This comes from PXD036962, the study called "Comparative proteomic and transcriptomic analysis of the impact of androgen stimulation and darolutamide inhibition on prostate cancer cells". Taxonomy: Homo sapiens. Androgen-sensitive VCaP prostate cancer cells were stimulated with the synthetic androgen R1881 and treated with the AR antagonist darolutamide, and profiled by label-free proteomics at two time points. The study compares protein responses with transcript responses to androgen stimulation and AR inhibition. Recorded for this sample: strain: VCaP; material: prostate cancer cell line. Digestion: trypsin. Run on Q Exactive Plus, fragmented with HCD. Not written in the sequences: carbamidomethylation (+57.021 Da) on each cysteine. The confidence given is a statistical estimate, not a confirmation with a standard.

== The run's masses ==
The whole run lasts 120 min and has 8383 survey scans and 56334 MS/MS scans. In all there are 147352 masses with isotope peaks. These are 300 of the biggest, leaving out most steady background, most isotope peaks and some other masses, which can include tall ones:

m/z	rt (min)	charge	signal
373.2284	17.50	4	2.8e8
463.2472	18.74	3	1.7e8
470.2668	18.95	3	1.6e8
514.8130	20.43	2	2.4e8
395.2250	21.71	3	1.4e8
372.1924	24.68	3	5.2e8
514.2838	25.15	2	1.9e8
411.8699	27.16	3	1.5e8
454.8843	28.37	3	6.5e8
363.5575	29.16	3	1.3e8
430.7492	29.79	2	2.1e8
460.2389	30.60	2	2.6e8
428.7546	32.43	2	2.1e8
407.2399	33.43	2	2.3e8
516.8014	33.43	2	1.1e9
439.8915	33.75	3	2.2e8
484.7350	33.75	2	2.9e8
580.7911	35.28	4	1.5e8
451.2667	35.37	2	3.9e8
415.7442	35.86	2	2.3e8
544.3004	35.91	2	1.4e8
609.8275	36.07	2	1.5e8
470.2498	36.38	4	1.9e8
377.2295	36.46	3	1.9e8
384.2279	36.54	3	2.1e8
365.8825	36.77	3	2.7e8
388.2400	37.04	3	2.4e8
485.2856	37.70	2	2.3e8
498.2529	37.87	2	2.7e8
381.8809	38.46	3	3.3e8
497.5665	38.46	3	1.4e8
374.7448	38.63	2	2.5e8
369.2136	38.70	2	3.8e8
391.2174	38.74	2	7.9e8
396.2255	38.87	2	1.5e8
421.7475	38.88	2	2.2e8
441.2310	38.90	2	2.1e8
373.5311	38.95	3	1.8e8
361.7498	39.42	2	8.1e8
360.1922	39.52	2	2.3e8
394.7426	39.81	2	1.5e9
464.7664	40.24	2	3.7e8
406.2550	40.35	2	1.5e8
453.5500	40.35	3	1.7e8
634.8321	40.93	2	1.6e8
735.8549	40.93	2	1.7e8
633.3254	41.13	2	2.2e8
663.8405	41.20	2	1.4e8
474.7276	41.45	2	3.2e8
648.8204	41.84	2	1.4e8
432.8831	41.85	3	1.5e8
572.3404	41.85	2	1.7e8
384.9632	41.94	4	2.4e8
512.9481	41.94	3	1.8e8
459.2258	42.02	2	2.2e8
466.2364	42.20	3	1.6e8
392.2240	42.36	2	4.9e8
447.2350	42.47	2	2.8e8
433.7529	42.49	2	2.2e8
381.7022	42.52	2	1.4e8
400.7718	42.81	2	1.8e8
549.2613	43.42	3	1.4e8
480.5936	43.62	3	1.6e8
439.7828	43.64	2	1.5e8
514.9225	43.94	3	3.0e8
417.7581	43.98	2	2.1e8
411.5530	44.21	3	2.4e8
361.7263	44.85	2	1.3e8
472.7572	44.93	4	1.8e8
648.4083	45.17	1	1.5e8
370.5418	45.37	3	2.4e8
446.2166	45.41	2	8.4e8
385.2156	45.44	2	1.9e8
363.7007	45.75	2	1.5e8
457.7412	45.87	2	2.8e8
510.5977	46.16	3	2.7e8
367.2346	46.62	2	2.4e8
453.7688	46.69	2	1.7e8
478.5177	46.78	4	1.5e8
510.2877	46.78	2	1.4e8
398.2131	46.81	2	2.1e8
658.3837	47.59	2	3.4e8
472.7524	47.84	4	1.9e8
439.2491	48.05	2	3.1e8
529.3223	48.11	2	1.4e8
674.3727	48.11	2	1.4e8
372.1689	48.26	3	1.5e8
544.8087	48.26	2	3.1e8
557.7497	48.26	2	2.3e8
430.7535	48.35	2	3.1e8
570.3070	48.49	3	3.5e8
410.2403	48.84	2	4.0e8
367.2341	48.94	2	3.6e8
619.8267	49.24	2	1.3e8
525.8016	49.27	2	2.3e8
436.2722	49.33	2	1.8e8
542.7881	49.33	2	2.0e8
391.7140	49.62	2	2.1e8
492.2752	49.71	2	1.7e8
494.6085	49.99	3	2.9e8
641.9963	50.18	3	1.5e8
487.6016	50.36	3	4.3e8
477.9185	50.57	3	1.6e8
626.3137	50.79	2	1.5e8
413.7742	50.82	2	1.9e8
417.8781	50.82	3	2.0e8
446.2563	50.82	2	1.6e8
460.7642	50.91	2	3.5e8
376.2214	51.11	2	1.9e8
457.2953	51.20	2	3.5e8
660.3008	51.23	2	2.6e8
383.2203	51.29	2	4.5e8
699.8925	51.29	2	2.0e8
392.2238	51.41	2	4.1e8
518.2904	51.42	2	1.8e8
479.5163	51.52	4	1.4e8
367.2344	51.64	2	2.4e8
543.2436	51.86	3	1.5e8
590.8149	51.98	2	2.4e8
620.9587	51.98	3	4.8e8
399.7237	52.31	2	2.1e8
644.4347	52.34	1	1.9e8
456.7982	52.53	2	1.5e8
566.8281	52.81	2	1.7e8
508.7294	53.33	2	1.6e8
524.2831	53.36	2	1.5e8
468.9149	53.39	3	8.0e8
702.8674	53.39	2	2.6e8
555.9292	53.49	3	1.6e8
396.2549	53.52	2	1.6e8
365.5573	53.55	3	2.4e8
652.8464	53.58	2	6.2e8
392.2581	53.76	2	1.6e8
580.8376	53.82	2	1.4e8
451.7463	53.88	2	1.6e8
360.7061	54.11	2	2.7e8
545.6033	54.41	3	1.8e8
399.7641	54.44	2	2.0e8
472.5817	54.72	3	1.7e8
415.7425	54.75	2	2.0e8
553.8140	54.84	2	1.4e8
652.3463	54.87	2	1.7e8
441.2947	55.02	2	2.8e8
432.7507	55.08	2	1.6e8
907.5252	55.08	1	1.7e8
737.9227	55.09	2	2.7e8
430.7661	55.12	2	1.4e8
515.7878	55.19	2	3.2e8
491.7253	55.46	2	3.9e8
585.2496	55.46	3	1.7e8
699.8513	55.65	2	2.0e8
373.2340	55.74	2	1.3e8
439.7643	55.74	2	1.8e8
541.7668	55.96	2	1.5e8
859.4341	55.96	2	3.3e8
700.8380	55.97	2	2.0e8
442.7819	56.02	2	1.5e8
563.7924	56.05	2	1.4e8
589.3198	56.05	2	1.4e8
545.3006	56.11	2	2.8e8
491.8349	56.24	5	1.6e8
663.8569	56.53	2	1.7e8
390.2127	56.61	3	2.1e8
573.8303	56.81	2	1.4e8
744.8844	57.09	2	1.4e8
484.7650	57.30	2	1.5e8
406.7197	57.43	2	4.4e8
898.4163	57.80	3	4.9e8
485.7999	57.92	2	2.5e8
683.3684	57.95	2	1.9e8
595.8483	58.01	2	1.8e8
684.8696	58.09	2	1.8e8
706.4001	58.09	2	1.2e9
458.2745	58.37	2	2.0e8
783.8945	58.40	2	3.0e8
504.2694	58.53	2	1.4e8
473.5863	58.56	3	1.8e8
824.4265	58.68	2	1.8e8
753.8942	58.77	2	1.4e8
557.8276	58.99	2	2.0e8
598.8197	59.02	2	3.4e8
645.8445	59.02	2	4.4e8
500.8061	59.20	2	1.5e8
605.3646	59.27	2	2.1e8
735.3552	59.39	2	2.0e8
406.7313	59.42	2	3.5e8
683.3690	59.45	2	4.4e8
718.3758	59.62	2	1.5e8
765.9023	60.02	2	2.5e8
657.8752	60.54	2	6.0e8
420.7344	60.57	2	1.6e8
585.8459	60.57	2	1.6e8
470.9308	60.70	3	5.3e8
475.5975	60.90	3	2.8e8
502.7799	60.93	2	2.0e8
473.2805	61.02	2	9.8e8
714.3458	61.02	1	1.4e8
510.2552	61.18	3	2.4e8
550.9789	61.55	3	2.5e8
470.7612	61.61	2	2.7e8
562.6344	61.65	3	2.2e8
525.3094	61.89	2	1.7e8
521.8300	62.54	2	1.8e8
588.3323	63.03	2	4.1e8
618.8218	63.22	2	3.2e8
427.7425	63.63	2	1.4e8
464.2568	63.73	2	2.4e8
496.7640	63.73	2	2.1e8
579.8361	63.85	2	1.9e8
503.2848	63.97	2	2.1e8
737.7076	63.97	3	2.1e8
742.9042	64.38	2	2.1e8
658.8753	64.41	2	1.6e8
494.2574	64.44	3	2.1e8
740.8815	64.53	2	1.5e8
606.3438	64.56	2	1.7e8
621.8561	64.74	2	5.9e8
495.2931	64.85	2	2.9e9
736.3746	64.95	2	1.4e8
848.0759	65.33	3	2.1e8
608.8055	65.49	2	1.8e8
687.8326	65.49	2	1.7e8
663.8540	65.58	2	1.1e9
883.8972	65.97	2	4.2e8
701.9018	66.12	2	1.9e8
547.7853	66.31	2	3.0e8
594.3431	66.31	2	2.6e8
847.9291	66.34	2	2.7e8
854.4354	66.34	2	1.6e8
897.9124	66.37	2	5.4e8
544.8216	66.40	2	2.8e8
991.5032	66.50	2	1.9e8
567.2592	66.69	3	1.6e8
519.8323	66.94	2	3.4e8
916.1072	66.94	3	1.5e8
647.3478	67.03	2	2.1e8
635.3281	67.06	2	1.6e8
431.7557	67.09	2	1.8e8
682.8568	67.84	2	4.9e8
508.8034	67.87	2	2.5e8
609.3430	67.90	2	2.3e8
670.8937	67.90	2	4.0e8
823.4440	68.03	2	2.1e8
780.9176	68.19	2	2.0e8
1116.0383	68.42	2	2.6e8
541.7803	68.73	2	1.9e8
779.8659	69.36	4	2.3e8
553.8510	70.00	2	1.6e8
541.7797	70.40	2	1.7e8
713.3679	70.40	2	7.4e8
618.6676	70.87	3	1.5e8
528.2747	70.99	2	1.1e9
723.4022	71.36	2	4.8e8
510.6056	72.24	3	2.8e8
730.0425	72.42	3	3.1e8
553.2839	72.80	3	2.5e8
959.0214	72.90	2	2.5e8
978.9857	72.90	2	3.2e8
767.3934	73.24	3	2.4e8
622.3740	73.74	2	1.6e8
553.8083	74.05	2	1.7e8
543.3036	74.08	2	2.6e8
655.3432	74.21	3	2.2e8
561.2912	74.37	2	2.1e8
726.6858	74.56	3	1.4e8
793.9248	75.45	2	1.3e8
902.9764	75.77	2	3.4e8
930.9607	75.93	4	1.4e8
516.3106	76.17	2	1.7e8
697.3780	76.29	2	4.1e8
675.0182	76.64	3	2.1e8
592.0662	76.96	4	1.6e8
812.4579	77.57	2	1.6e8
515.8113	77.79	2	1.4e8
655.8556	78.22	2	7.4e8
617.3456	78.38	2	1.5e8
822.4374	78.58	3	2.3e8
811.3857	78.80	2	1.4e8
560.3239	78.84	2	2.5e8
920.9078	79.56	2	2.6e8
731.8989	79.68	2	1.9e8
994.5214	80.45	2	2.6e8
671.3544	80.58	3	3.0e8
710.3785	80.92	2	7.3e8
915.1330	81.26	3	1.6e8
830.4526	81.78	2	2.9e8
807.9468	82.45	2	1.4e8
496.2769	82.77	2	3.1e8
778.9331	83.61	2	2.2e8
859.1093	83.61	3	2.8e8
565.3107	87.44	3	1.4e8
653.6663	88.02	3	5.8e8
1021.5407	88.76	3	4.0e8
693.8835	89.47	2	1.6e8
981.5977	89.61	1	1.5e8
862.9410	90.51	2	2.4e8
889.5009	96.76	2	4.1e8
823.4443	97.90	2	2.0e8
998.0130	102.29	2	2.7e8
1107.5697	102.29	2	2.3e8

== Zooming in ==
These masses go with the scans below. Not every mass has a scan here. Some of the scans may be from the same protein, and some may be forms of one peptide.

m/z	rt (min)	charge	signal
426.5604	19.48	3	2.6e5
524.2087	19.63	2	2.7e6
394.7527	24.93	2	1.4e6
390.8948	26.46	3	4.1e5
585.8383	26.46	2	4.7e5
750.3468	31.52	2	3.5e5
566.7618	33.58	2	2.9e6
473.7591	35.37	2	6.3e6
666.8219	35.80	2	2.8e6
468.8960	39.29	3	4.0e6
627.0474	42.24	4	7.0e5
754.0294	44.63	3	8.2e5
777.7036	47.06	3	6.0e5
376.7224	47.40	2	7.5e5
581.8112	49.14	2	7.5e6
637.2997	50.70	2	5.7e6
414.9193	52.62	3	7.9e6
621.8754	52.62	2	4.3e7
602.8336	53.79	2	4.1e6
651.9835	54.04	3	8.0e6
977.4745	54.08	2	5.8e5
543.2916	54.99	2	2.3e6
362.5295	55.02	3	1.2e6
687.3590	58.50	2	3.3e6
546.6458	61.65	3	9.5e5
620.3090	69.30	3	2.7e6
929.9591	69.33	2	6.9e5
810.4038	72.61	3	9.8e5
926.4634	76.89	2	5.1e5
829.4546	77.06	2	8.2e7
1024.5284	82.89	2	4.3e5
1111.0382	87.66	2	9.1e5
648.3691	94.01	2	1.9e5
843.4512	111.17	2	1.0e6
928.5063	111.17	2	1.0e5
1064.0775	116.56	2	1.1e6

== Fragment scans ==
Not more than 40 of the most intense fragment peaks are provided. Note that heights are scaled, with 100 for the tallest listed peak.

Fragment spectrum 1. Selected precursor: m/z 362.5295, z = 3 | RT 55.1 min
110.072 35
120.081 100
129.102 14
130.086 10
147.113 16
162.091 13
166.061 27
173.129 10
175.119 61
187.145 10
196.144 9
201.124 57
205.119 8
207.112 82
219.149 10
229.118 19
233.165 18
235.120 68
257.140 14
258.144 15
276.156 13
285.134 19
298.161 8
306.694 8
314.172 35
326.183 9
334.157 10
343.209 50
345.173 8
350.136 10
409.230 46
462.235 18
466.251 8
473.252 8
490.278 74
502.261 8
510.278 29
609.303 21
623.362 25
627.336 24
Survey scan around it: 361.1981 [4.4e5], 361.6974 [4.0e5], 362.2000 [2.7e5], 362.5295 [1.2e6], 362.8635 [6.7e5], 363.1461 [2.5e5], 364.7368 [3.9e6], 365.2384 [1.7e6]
Putative IDs:
1. SFDLLTPHR, probability 98%
Source protein: Arf-GAP with Rho-GAP domain, ANK repeat and PH domain-containing protein 3 (ARAP3, Q8WWN8)
Fragment ions:
120.081	imm(F)
207.112	a2+
175.119	y1+
409.230	y3+
110.072	imm(H)
510.278	y4+
623.362	y5+
350.136	b3+
205.119	y3++

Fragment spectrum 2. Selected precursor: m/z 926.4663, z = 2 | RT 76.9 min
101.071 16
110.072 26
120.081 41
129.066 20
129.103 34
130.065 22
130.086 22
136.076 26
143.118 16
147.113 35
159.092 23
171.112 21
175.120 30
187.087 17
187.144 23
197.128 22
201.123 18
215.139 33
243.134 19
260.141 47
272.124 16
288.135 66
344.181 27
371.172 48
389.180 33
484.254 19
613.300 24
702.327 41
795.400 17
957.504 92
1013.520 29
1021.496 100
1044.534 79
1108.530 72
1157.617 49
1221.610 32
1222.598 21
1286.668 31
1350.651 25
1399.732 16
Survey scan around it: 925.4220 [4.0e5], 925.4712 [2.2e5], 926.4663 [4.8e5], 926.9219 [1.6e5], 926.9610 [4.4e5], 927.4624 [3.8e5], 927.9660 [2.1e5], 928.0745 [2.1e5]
Putative IDs:
1. TWTLELSPELASM[Oxidation]TTR, probability 99%
Source protein: Nuclear pore complex protein Nup205 (NUP205, Q92621)
Fragment ions:
1021.496	y9+
957.504	y9-CH4SO+
1044.534	y10-CH4SO+
1108.530	y10+
288.135	b2+
1157.617	y11-CH4SO+
371.172	b3-H2O+
260.141	a2+
389.180	b3+
1221.610	y11+
175.120	y1+
344.181	TLE internal
1350.651	y12+
613.300	b5-H2O+
159.092	imm(W)
484.254	b4-H2O+
795.400	y7+
1399.732	y13-CH4SO+

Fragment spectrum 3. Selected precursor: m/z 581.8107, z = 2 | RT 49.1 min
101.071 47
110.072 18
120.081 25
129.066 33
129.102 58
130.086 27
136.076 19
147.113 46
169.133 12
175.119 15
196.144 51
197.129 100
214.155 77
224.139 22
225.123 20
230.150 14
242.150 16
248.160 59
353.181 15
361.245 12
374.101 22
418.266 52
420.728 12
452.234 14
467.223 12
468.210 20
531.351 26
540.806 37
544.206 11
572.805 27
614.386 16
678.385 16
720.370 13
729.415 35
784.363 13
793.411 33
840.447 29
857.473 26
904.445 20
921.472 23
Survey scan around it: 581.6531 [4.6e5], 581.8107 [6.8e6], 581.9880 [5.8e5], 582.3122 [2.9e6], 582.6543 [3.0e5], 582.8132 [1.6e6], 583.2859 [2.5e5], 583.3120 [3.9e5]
Putative IDs:
1. QIQDM[Oxidation]LGLTK, probability 99%
Source protein: Protein transport protein Sec23B (SEC23B, Q15437)
Fragment ions:
214.155	a2+
248.160	y2+
129.102	y1-H2O+
418.266	y4+
101.071	a1+
147.113	y1+
729.415	y7-CH4SO+
793.411	y7+
130.086	y1-NH3+
572.805	p-H2O++
857.473	y8-CH4SO+
531.351	y5+
921.472	y8+
224.139	b2-H2O+
225.123	b2-NH3+
468.210	b4-NH3+
904.445	y8-NH3+
242.150	b2+
614.386	y6-CH4SO+
678.385	y6+
353.181	b3-NH3+
230.150	y2-H2O+
452.234	y8-H2O++
784.363	b7-H2O+
467.223	b4-H2O+
361.245	y3+

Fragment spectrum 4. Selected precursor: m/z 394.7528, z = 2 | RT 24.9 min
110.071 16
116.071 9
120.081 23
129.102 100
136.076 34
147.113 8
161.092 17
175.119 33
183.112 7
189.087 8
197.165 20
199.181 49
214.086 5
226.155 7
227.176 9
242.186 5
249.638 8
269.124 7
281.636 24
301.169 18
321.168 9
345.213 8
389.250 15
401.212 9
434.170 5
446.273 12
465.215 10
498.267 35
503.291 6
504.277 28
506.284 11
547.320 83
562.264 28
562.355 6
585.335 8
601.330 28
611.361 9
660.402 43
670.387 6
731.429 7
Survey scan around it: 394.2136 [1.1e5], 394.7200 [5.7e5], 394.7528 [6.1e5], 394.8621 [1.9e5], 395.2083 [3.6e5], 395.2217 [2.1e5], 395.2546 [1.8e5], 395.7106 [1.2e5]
Putative IDs:
1. KIFGLT[Dehydrated]K, probability 85%
2. KITSALR, probability 10%
Source protein: Ligand-dependent nuclear receptor-interacting factor 1 (LRIF1, Q5T3J3)
Fragment ions under the best match:
129.102	y1-H2O+
547.320	y5+
660.402	y6+
120.081	imm(F)
389.250	b3+
446.273	b4+
147.113	y1+
242.186	b2+

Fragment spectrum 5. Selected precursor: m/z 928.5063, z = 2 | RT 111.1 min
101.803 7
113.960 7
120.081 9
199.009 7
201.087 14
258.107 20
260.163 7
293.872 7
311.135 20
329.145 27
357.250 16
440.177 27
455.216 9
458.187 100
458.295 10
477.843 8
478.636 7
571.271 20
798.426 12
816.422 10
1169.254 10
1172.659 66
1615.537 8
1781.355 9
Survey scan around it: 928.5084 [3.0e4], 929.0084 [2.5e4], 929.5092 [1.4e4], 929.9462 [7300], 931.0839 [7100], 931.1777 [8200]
Putative IDs:
1. [Formyl]-ATQELIPIEDFITPLK, probability 35%
Source protein: Large ribosomal subunit protein mL40 (MRPL40, Q9NQ50), if the peptide is right
Fragment ions:
458.187	b4+
1172.659	y10+
329.145	b3+
440.177	b4-H2O+
258.107	QE internal
571.271	b5+
311.135	b3-H2O+
357.250	y3+
201.087	b2+
458.295	y4+
455.216	PIED internal
120.081	imm(F)

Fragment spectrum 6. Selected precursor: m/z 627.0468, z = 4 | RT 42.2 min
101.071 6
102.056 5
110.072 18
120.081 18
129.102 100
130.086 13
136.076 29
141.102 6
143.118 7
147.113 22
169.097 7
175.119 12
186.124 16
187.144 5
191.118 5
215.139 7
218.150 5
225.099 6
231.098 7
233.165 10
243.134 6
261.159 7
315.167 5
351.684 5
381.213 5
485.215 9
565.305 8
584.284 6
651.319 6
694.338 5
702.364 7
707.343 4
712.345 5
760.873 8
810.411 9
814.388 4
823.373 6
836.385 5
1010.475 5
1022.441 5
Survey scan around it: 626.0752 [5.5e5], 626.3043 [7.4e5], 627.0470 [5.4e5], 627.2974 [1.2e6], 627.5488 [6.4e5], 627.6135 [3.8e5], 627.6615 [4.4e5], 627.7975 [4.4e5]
Putative IDs:
1. GKEETEGFKIDTM[Oxidation]GTYHGM[Oxidation]TLK, probability 90%
Source protein: Parafibromin (CDC73, Q6P1J9)
Fragment ions:
129.102	y1-H2O+
136.076	imm(Y)
147.113	y1+
120.081	imm(F)
110.072	imm(H)
186.124	b2+
130.086	y1-NH3+
565.305	y5+
169.097	b2-NH3+
702.364	y6+
351.684	y6++
102.056	imm(E)
315.167	b3+
814.388	y14++

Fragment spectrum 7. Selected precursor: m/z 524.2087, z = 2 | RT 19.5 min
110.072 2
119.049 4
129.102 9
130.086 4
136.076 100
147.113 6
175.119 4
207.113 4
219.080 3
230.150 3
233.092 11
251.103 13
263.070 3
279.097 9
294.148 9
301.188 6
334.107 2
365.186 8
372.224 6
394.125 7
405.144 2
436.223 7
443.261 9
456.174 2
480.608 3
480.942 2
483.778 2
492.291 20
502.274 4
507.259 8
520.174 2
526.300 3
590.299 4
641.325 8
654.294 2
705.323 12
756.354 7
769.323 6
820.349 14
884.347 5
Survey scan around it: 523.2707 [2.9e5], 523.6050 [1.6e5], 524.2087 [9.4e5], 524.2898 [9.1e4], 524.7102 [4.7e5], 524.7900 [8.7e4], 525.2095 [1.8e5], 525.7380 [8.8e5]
Putative IDs:
1. YDDM[Oxidation]AAAM[Oxidation]K, probability 99%
Source protein: 14-3-3 protein beta/alpha (YWHAB, P31946) (or a close relative)
Fragment ions:
136.076	imm(Y)
820.349	y8-CH4SO+
251.103	a2+
705.323	y7-CH4SO+
279.097	b2+
294.148	y2+
443.261	y5-CH4SO+
129.102	y1-H2O+
365.186	y3+
507.259	y5+
436.223	y4+
394.125	b3+
372.224	y4-CH4SO+
147.113	y1+
301.188	y3-CH4SO+
769.323	y7+
884.347	y8+
590.299	y6-CH4SO+
130.086	y1-NH3+
263.070	DM[Oxidation] internal
230.150	y2-CH4SO+
219.080	M[Oxidation]A internal
334.107	DM[Oxidation]A internal
405.144	DM[Oxidation]AA internal
654.294	y6+

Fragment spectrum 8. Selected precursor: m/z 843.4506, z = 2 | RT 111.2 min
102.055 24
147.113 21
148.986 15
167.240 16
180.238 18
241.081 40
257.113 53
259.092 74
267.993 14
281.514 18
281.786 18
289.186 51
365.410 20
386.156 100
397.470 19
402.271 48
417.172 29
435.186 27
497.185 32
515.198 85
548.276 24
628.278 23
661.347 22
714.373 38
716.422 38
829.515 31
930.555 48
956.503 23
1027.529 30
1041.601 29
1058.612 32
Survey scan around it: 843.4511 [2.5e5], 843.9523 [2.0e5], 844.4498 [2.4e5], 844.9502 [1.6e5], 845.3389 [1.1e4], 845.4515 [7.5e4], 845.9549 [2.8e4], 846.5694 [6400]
Putative IDs:
1. [Formyl]-VEEEIQTLSQVLAAK, probability 85%
Source protein: Tumor protein D52 (TPD52, P55327)
Fragment ions:
386.156	b3+
515.198	b4+
259.092	EE internal
257.113	b2+
289.186	y3+
930.555	y9+
402.271	y4+
241.081	EE-H2O internal
716.422	y7+
497.185	b4-H2O+
1058.612	y10+
829.515	y8+
1041.601	y10-NH3+
102.055	imm(E)
628.278	b5+
147.113	y1+

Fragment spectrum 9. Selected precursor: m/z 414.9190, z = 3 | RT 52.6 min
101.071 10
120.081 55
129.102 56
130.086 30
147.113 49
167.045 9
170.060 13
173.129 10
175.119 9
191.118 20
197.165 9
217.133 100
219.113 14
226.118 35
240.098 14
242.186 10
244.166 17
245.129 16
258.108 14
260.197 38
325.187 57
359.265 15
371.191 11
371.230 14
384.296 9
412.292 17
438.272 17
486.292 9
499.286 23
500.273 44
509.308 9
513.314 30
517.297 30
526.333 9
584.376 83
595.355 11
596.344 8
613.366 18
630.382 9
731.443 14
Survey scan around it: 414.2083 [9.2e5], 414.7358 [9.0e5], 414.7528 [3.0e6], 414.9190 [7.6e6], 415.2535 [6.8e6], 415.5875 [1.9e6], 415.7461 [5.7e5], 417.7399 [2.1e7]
Putative IDs:
1. KLGINSLQELK, probability 99%
Source protein: Tumor protein D52 (TPD52, P55327)
Fragment ions:
129.102	y1-H2O+
147.113	y1+
500.273	y4-NH3+
260.197	y2+
517.297	y4+
130.086	y1-NH3+
499.286	y4-H2O+
613.366	b6+
412.292	b4+
371.230	y3-H2O+
371.191	LQE internal
595.355	b6-H2O+
101.071	imm(Q)
242.186	b2+
630.382	y5+
384.296	a4+
526.333	b5+
509.308	b5-NH3+
596.344	b6-NH3+

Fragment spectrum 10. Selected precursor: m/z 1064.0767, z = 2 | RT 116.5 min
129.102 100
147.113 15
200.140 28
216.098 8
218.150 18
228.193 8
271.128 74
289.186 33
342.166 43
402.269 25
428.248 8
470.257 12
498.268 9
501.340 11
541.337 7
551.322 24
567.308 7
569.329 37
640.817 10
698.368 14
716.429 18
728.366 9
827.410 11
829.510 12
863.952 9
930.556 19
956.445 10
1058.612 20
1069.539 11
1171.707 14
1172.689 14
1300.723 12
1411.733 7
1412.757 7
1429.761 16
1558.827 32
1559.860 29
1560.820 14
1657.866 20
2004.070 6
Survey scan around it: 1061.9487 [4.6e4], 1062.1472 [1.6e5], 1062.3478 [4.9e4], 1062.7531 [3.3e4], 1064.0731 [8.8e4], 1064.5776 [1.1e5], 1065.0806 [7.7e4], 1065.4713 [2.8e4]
Compared with scan 8, the neutral mass is about 441.25 Da heavier. Shared peaks include scan 8's y1+, y3+, y4+, y7+, y8+, y9+ and y10+. Moved by the same mass: scan 8's b2+ to 698.368 (b6+ here), b3+ to 827.410 (b7+ here), b4+ to 956.445 (b8+ here), b5+ to 1069.539 (b9+ here).
Putative IDs:
1. [Formyl]-ELAKVEEEIQTLSQVLAAK, probability 90%
Source protein: Tumor protein D52 (TPD52, P55327)
Fragment ions:
129.102	y1-H2O+
271.128	b2+
342.166	b3+
569.329	b5+
289.186	y3+
1558.827	y14+
200.140	y2-H2O+
402.269	y4+
551.322	b5-H2O+
1058.612	y10+
930.556	y9+
716.429	y7+
218.150	y2+
147.113	y1+
698.368	b6+
1171.707	y11+
829.510	y8+
1300.723	y12+
470.257	b4+
1069.539	b9+
827.410	b7+
501.340	y5+
956.445	b8+
640.817	b11-H2O++
428.248	AKVE internal
216.098	SQ internal
1411.733	b12+
1412.757	y13-NH3+
541.337	a5+

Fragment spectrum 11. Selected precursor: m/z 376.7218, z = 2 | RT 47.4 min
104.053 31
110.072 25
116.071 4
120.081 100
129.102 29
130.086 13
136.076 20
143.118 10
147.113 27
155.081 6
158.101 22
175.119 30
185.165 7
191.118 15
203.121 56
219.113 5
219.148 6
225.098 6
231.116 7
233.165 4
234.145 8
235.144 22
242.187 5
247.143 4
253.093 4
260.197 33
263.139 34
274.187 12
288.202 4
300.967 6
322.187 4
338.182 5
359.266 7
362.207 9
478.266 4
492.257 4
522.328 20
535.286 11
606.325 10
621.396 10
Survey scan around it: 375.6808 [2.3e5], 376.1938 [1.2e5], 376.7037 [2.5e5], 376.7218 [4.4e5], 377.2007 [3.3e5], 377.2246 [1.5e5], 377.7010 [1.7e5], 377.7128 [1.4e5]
Putative IDs: no peptide assigned

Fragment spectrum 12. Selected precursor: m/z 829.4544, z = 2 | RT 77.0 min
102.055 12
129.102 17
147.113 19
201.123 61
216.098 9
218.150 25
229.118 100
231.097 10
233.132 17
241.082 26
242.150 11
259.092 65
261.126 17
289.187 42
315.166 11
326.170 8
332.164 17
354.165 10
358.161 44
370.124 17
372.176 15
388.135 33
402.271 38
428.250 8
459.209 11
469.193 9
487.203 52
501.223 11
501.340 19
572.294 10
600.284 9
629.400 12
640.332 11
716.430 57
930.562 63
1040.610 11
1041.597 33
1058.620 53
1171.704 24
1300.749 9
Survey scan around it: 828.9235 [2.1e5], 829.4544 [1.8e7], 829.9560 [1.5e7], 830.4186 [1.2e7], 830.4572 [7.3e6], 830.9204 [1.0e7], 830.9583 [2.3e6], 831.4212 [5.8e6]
Compared with scan 8, this peptide measures about 27.99 Da lighter. Shared peaks include scan 8's y1+, y3+, y4+, y7+, y9+ and y10+. Moved by the same mass: scan 8's b2+ to 229.118, b3+ to 358.161, b4+ to 487.203, b5+ to 600.284.
Putative IDs:
1. VEEEIQTLSQVLAAK, probability 99%
Source protein: Tumor protein D52 (TPD52, P55327)
Fragment ions:
229.118	b2+
259.092	EE internal
930.562	y9+
201.123	a2+
716.430	y7+
1058.620	y10+
487.203	b4+
358.161	b3+
289.187	y3+
402.271	y4+
1041.597	y10-NH3+
388.135	EEE internal
241.082	EE-H2O internal
218.150	y2+
1171.704	y11+
147.113	y1+
501.340	y5+
370.124	EEE-H2O internal
129.102	y1-H2O+
372.176	EEI internal
629.400	y6+
102.055	imm(E)
459.209	a4+
242.150	IQ internal
501.223	EEEI internal
1040.610	y10-H2O+
315.166	SQV internal
572.294	a5+
354.165	EEI-H2O internal
231.097	EE-CO internal
1300.749	y12+
600.284	b5+
216.098	SQ internal
469.193	b4-H2O+
428.250	LSQV internal

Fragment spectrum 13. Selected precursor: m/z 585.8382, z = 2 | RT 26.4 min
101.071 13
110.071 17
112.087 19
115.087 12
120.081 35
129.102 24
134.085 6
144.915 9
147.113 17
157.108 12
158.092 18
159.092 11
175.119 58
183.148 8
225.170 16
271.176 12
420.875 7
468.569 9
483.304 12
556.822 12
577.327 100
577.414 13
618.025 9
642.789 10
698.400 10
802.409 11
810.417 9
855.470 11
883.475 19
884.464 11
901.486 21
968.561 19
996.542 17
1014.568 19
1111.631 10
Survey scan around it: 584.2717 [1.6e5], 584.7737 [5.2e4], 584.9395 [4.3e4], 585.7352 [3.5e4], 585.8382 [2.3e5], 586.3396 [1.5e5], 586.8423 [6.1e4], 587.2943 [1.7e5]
Putative IDs:
1. RLVNSQGQLR, probability 99%
Source protein: Haloacid dehalogenase-like hydrolase domain-containing 5 (HDHD5, Q9BXW7)
Fragment ions:
577.327	p-NH3++
175.119	y1+
901.486	y8+
112.087	imm(R-NH3)
1014.568	y9+
883.475	b8+
158.092	y1-NH3+
101.071	imm(Q)
157.108	y1-H2O+
271.176	y2-NH3+
483.304	b4+
884.464	y8-NH3+
802.409	y7+
698.400	b6+

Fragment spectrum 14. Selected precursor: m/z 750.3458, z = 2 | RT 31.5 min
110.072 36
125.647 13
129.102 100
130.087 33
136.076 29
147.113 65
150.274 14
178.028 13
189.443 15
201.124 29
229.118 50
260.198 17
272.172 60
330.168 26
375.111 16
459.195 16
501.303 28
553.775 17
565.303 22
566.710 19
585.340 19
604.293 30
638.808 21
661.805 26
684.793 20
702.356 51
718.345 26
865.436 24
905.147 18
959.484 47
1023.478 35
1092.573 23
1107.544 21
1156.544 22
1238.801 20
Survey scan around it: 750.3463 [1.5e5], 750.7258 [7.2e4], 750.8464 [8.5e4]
Against scan 6, this peptide measures about 1005.48 Da lighter. The peaks in common include scan 6's y1+, y5+ and y6+.
Putative IDs:
1. IDTM[Oxidation]GTYHGM[Oxidation]TLK, probability 99%
Source protein: Parafibromin (CDC73, Q6P1J9)
Fragment ions:
129.102	y1-H2O+
147.113	y1+
702.356	y6+
229.118	b2+
110.072	imm(H)
1023.478	y9+
130.087	y1-NH3+
201.124	a2+
136.076	imm(Y)
501.303	y5-CH4SO+
718.345	p-CH4SO++
330.168	b3+
865.436	y7+
565.303	y5+
684.793	y12-H2O++
260.198	y2+
459.195	b4-H2O+

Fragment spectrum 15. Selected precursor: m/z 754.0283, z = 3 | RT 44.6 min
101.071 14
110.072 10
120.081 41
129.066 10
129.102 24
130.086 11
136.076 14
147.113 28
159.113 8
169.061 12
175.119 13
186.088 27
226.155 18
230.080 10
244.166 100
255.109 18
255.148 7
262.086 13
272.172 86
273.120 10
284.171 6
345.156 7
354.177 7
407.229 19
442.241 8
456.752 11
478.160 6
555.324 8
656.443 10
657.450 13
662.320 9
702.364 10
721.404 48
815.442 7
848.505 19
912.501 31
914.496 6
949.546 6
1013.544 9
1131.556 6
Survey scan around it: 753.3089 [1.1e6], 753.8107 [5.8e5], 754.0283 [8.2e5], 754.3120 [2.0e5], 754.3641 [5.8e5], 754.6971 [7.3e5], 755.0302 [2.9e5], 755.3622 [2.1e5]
Putative IDs:
1. GQSVNM[Oxidation]TDVNGQTPLM[Oxidation]LSAHK, probability 99%
Source protein: Palmitoyltransferase ZDHHC13 (ZDHHC13, Q8IUH4)
Fragment ions:
912.501	y8+
147.113	y1+
186.088	b2+
129.102	y1-H2O+
848.505	y8-CH4SO+
255.109	b3-H2O+
101.071	imm(Q)
169.061	b2-NH3+
130.086	y1-NH3+
456.752	y8++
273.120	b3+
702.364	y6+
110.072	imm(H)
1013.544	y9+
442.241	y4+
555.324	y5+
354.177	b4-H2O+
815.442	y7+
284.171	y2+
478.160	NM[Oxidation]TD internal
949.546	y9-CH4SO+

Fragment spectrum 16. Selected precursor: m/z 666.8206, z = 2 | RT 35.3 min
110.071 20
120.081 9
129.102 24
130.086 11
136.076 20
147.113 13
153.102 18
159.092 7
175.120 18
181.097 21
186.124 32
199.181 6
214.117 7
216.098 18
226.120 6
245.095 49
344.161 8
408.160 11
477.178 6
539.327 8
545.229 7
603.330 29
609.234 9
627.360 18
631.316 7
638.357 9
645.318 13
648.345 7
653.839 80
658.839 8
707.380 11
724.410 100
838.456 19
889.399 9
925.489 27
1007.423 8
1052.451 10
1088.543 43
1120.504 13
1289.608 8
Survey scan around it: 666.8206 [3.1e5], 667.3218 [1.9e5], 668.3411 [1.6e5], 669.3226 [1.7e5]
Putative IDs:
1. PM[Oxidation]YSNPPLNGAR, probability 99%
Source protein: Aspartate aminotransferase, mitochondrial (GOT2, P00505)
Fragment ions:
724.410	y7+
245.095	b2+
1088.543	y10+
925.489	y9+
181.097	b2-CH4SO+
136.076	imm(Y)
838.456	y8+
175.120	y1+
627.360	y6+
408.160	b3+
707.380	y7-NH3+
609.234	b5+
344.161	b3-CH4SO+
477.178	b4-H2O+

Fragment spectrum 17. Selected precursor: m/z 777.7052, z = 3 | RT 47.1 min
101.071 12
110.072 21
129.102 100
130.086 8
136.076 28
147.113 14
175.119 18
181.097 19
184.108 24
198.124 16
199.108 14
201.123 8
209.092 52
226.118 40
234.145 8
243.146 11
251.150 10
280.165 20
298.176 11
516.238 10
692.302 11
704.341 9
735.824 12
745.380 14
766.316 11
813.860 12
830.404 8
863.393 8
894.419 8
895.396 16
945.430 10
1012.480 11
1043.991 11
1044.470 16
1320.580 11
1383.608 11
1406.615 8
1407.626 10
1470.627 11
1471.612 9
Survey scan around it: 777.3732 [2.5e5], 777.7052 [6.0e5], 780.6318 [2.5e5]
Putative IDs:
1. NKPTVYGVSPNYDKWEM[Oxidation]ER with an M+2 precursor, probability 85%
2. NKPTVYGVSPNYDKW[Oxidation]EMER with an M+2 precursor, probability 5%
Source protein: Tyrosine-protein kinase ABL1 (ABL1, P00519)
Fragment ions under the best match:
226.118	b2-NH3+
136.076	imm(Y)
280.165	PTV-H2O internal
175.119	y1+
895.396	y14++
813.860	y13++
735.824	y11++
298.176	PTV internal
692.302	y10++
243.146	b2+
766.316	y5+
1383.608	y10+
1470.627	y11+
1043.991	y17++
516.238	y4-CH4SO+
894.419	y6+
863.393	y14-CH4SO++

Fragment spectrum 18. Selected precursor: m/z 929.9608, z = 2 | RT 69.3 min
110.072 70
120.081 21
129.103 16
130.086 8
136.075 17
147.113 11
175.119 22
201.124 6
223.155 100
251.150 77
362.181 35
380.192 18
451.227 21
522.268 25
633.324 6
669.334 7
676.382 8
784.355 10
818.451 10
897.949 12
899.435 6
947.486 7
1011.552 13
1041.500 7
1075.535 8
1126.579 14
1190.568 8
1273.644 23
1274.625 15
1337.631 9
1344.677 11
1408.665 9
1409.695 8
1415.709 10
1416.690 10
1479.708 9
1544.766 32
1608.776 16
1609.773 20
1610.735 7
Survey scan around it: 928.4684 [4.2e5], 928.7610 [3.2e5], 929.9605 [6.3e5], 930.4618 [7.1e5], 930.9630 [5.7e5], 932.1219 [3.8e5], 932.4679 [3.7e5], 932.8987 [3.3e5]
Putative IDs:
1. HIEAAFDQEAAAVLM[Oxidation]AR, probability 99%
Source protein: Protein transport protein Sec23B (SEC23B, Q15437)
Fragment ions:
223.155	a2+
251.150	b2+
110.072	imm(H)
362.181	b3-H2O+
1544.766	y15-CH4SO+
522.268	b5+
1273.644	y12-CH4SO+
175.119	y1+
120.081	imm(F)
451.227	b4+
1609.773	y15+ iso1
380.192	b3+
1608.776	y15+
1126.579	y11-CH4SO+
1011.552	y10-CH4SO+
1344.677	y13-CH4SO+
784.355	b7+
818.451	y8+
1337.631	y12+
1408.665	y13+
1479.708	y14+
676.382	y6+
1075.535	y10+
1190.568	y11+
947.486	y9+
669.334	b6+

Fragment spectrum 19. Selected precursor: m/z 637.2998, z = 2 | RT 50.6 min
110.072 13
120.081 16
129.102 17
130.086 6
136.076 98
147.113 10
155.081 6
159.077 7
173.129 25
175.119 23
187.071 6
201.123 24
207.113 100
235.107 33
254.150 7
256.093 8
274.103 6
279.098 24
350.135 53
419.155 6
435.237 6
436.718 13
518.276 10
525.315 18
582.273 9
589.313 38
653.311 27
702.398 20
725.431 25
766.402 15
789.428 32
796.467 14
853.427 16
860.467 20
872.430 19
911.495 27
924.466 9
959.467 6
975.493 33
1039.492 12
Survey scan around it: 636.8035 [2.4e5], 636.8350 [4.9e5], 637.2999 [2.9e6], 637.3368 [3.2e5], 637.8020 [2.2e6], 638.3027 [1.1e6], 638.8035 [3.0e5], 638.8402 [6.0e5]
Putative IDs:
1. AYDASLAM[Oxidation]LM[Oxidation]R, probability 99%
Source protein: Translation initiation factor eIF2B subunit gamma (EIF2B3, Q9NR50)
Fragment ions:
207.113	a2+
136.076	imm(Y)
350.135	b3+
589.313	y5-CH4SO+
975.493	y9-CH4SO+
235.107	b2+
789.428	y7-CH4SO+
653.311	y5+
173.129	SL-CO internal
279.098	YD internal
201.123	SL internal
175.119	y1+
702.398	y6-CH4SO+
860.467	y8-CH4SO+
853.427	y7+
766.402	y6+
1039.492	y9+
518.276	y4-CH4SO+
924.466	y8+
582.273	y4+
256.093	DAS-H2O internal
159.077	AS internal
274.103	DAS internal
435.237	y3+
187.071	DA internal

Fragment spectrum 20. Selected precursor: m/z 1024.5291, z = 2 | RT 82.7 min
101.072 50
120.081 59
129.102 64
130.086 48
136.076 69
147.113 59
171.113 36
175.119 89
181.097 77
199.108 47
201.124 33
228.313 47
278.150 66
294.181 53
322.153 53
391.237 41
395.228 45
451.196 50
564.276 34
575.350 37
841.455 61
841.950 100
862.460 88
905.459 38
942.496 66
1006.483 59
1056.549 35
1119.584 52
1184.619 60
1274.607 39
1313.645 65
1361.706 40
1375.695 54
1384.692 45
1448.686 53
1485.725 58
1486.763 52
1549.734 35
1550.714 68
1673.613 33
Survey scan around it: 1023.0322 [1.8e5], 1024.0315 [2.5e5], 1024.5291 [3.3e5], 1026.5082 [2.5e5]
Putative IDs:
1. VSPTLTAEELTNQVLEM[Oxidation]R with an M+1 precursor, probability 99%
Source protein: Arf-GAP with Rho-GAP domain, ANK repeat and PH domain-containing protein 3 (ARAP3, Q8WWN8)
Fragment ions:
175.119	y1+
942.496	y8-CH4SO+
841.455	y7-CH4SO+
1184.619	y10-CH4SO+
1006.483	y8+
1448.686	y12+
322.153	y2+
1119.584	y9+
451.196	y3+
101.072	imm(Q)
1384.692	b13+
905.459	y7+
1549.734	y13+
564.276	y4+

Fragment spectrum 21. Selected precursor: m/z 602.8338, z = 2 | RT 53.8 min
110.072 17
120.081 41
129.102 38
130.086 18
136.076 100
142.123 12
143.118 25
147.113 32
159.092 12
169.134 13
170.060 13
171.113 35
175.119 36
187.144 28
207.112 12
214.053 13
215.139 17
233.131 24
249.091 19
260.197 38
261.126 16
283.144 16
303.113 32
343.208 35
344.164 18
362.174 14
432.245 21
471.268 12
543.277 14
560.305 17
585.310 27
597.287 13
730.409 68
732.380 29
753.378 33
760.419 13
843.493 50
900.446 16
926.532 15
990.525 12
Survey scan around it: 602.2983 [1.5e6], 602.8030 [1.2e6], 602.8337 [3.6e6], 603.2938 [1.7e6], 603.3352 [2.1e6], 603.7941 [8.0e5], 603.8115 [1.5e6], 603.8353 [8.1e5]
Putative IDs:
1. ITM[Oxidation]LGIQGDLK, probability 99%
Source protein: Tissue alpha-L-fucosidase (FUCA1, P04066)
Fragment ions:
730.409	y7+
843.493	y8+
129.102	y1-H2O+
260.197	y2+
147.113	y1+
187.144	a2+
432.245	y4+
344.164	b3-H2O+
130.086	y1-NH3+
215.139	b2+
560.305	y5+
926.532	y9-CH4SO+
362.174	b3+
543.277	y5-NH3+
990.525	y9+

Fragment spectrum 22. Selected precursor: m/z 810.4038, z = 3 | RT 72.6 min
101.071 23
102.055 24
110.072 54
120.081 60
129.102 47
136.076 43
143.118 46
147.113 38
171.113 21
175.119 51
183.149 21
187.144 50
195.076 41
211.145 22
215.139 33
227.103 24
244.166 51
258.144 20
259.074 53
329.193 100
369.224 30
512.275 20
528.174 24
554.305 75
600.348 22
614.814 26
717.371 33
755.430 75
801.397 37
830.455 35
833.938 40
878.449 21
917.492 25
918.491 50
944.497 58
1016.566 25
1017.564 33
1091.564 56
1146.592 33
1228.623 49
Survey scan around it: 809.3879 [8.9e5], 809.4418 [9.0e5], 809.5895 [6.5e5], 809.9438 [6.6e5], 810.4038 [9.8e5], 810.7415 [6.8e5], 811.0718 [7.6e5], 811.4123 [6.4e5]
Putative IDs:
1. QM[Oxidation]ETGLSPEIVHFNLYPQPGR, probability 90%
Source protein: Endoplasmic reticulum mannosyl-oligosaccharide 1,2-alpha-mannosidase (MAN1B1, Q9UKM7)
Fragment ions:
329.193	y3+
554.305	y5+
120.081	imm(F)
944.497	y8+
1091.564	y9+
110.072	imm(H)
259.074	b2-NH3+
175.119	y1+
1228.623	y10+
143.118	GL-CO internal
136.076	imm(Y)
833.938	y14++
830.455	y7+
717.371	y6+
614.814	y10++
227.103	PE internal
102.055	imm(E)
101.071	a1+
171.113	GL internal
258.144	GLS internal

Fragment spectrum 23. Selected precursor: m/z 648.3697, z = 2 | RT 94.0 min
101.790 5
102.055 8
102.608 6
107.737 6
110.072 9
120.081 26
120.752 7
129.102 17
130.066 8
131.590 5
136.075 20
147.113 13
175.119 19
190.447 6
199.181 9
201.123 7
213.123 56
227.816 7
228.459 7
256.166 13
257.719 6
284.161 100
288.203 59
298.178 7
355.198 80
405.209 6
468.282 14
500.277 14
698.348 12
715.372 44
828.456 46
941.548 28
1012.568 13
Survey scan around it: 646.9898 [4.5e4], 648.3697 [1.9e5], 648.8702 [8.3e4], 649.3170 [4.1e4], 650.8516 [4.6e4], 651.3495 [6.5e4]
Putative IDs:
1. [Formyl]-IAAAILNTPDLR, probability 90%
Source protein: Aspartate aminotransferase, mitochondrial (GOT2, P00505)
Fragment ions:
284.161	b3+
355.198	b4+
288.203	y2+
213.123	b2+
828.456	y7+
715.372	y6+
941.548	y8+
175.119	y1+
500.277	y4+
468.282	b5+
256.166	a3+
698.348	y6-NH3+

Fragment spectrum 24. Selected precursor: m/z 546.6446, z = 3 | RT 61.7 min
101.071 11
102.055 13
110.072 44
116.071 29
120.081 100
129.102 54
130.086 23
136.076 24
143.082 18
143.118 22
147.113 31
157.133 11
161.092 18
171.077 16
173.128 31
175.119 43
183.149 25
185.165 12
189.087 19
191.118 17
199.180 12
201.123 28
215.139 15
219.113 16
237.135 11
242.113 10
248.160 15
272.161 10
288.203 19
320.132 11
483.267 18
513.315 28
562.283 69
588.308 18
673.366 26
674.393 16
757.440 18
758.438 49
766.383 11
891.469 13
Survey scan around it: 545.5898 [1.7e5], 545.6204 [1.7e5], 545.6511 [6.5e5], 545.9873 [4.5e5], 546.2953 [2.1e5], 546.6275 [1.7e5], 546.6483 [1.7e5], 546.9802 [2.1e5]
Putative IDs:
1. STAIVHIQLIPGSSSK, probability 90%
Source protein: Probable proton-coupled zinc antiporter SLC30A4 (SLC30A4, O14863)
Fragment ions:
562.283	y6+
129.102	y1-H2O+
110.072	imm(H)
147.113	y1+
130.086	y1-NH3+
189.087	b2+
161.092	y3++
171.077	b2-H2O+
101.071	imm(Q)
242.113	b3-H2O+

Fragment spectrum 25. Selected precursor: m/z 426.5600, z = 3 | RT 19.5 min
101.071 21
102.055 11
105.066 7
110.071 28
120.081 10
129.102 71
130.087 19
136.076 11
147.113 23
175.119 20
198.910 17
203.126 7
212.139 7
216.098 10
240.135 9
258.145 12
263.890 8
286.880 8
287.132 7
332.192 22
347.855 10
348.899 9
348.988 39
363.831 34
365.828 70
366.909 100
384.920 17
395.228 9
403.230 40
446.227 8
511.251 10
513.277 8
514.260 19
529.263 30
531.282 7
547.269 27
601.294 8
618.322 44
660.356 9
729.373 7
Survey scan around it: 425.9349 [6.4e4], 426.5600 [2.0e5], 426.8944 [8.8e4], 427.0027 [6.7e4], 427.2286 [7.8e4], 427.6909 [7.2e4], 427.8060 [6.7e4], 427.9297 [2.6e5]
Putative IDs:
1. KTSETLSQAGQK, probability 99%
Source protein: Tumor protein D52 (TPD52, P55327)
Fragment ions:
129.102	y1-H2O+
618.322	y6+
403.230	y4+
529.263	b5-H2O+
547.269	b5+
147.113	y1+
332.192	y3+
101.071	imm(Q)
130.087	y1-NH3+
514.260	y5-NH3+
258.145	y2-NH3+
102.055	imm(E)
660.356	b6+
601.294	y6-NH3+
446.227	b4+
729.373	b7-H2O+
531.282	y5+
212.139	b2-H2O+

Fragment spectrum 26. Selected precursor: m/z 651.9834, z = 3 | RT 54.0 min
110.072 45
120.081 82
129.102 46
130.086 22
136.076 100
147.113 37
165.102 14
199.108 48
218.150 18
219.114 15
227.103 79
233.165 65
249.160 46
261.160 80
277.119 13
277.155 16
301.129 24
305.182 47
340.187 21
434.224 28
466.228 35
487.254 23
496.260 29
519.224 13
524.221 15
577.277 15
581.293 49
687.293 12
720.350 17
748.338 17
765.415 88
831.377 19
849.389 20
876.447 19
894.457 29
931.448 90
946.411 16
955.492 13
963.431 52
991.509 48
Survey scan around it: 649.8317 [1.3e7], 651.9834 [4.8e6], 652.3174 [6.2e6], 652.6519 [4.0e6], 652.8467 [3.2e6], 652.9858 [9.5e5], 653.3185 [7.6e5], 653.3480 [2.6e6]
Putative IDs:
1. YLYHGNTNPELAFESAK, probability 99%
Source protein: Nuclear pore complex protein Nup205 (NUP205, Q92621)
Fragment ions:
136.076	imm(Y)
765.415	y7+
120.081	imm(F)
227.103	PE internal
963.431	b8+
581.293	y5+
199.108	PE-CO internal
991.509	y9+
305.182	y3+
129.102	y1-H2O+
249.160	a2+
110.072	imm(H)
147.113	y1+
894.457	y8+
496.260	y9++
434.224	y4+
301.129	YH internal
487.254	y9-H2O++
130.086	y1-NH3+
340.187	PEL internal
849.389	b7+
831.377	b7-H2O+
876.447	y8-H2O+
218.150	y2+
748.338	b6+
720.350	a6+
277.155	b2+
946.411	b8-NH3+
219.114	AF internal
577.277	b4+
277.119	FE internal

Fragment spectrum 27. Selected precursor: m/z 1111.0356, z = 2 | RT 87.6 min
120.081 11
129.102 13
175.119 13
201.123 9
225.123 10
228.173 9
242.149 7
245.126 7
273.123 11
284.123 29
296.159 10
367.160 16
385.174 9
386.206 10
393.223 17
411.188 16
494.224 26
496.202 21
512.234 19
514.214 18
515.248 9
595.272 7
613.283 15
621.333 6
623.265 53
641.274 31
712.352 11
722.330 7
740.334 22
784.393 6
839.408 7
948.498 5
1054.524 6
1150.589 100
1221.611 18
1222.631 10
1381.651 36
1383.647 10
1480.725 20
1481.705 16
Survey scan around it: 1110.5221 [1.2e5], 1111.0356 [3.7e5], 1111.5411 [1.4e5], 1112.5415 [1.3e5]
Putative IDs: not identified

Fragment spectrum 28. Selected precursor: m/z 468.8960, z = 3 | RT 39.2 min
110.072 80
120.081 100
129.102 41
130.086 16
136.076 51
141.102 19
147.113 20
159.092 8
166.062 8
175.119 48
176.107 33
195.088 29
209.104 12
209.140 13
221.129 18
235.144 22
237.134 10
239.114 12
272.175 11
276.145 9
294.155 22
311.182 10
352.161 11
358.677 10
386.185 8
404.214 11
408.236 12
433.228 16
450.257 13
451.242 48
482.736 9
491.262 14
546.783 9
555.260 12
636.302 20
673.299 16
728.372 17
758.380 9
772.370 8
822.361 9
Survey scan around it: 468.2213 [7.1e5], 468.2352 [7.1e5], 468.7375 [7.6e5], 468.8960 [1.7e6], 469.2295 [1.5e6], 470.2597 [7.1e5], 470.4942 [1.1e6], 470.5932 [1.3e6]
Putative IDs:
1. FTHVDHINFM[Oxidation]K, probability 90%
Source protein: FAST kinase domain-containing protein 5, mitochondrial (FASTKD5, Q7L8L6)
Fragment ions:
120.081	imm(F)
110.072	imm(H)
129.102	y1-H2O+
147.113	y1+
221.129	a2+
130.086	y1-NH3+
491.262	y4-CH4SO+
555.260	y4+
352.161	HVD internal
482.736	b8++
386.185	b3+

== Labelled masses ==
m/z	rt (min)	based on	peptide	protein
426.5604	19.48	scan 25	KTSETLSQAGQK	TPD52
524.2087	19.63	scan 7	YDDM[Oxidation]AAAM[Oxidation]K	YWHAB (or a close relative)
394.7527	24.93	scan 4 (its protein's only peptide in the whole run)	KIFGLT[Dehydrated]K	LRIF1 (rests on one peptide)
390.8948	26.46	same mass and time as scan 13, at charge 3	RLVNSQGQLR	HDHD5
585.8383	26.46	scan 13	RLVNSQGQLR	HDHD5
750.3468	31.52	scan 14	IDTM[Oxidation]GTYHGM[Oxidation]TLK	CDC73
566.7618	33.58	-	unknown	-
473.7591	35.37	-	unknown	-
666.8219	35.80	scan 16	PM[Oxidation]YSNPPLNGAR	GOT2
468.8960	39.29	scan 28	FTHVDHINFM[Oxidation]K	FASTKD5
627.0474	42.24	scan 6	GKEETEGFKIDTM[Oxidation]GTYHGM[Oxidation]TLK	CDC73
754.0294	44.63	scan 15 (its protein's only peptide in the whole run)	GQSVNM[Oxidation]TDVNGQTPLM[Oxidation]LSAHK	ZDHHC13 (rests on one peptide)
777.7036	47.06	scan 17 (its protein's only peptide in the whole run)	NKPTVYGVSPNYDKWEM[Oxidation]ER with an M+2 precursor (site uncertain)	ABL1 (rests on one peptide)
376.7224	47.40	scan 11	unknown	-
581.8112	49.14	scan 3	QIQDM[Oxidation]LGLTK	SEC23B
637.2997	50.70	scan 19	AYDASLAM[Oxidation]LM[Oxidation]R	EIF2B3
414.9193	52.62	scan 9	KLGINSLQELK	TPD52
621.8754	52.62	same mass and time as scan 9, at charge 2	KLGINSLQELK	TPD52
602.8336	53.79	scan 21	ITM[Oxidation]LGIQGDLK	FUCA1
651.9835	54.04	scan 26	YLYHGNTNPELAFESAK	NUP205
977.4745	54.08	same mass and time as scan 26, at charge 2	YLYHGNTNPELAFESAK	NUP205
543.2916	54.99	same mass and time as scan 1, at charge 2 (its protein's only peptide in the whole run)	SFDLLTPHR	ARAP3 (rests on one peptide)
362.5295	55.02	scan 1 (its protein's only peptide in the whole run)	SFDLLTPHR	ARAP3 (rests on one peptide)
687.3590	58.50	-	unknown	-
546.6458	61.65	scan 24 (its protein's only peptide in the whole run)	STAIVHIQLIPGSSSK	SLC30A4 (rests on one peptide)
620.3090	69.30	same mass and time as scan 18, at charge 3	HIEAAFDQEAAAVLM[Oxidation]AR	SEC23B
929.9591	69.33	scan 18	HIEAAFDQEAAAVLM[Oxidation]AR	SEC23B
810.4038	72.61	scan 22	QM[Oxidation]ETGLSPEIVHFNLYPQPGR	MAN1B1
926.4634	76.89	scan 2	TWTLELSPELASM[Oxidation]TTR	NUP205
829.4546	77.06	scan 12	VEEEIQTLSQVLAAK	TPD52
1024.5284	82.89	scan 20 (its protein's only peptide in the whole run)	VSPTLTAEELTNQVLEM[Oxidation]R with an M+1 precursor	ARAP3 (rests on one peptide)
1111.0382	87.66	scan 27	unknown	-
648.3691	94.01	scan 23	[Formyl]-IAAAILNTPDLR	GOT2
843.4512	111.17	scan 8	[Formyl]-VEEEIQTLSQVLAAK	TPD52
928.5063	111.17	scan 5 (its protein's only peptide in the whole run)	[Formyl]-ATQELIPIEDFITPLK (only a guess)	MRPL40, if the peptide is right (rests on one peptide)
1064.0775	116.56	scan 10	[Formyl]-ELAKVEEEIQTLSQVLAAK	TPD52

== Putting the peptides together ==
- Scans 1 and 20: 2 peptides of Arf-GAP with Rho-GAP domain, ANK repeat and PH domain-containing protein 3 (ARAP3, Q8WWN8). These scans cover residues 451-459 and 1138-1155 of its 1544 residues.
- Scans 2 and 26: 2 peptides of Nuclear pore complex protein Nup205 (NUP205, Q92621). These scans cover residues 157-172 and 902-918 of its 2012 residues.
- Scans 3 and 18: 2 peptides of Protein transport protein Sec23B (SEC23B, Q15437). These scans cover residues 199-208 and 514-530 of its 767 residues.
- Scans 6 and 14: 2 peptides of Parafibromin (CDC73, Q6P1J9). These scans cover residues 300-321 of its 531 residues.
- Scans 8, 9, 10, 12 and 25: 4 peptides of Tumor protein D52 (TPD52, P55327). These scans cover residues 82-100, 110-120 and 138-149 of its 224 residues.
- Scans 16 and 23: 2 peptides of Aspartate aminotransferase, mitochondrial (GOT2, P00505). These scans cover residues 314-337 of its 430 residues.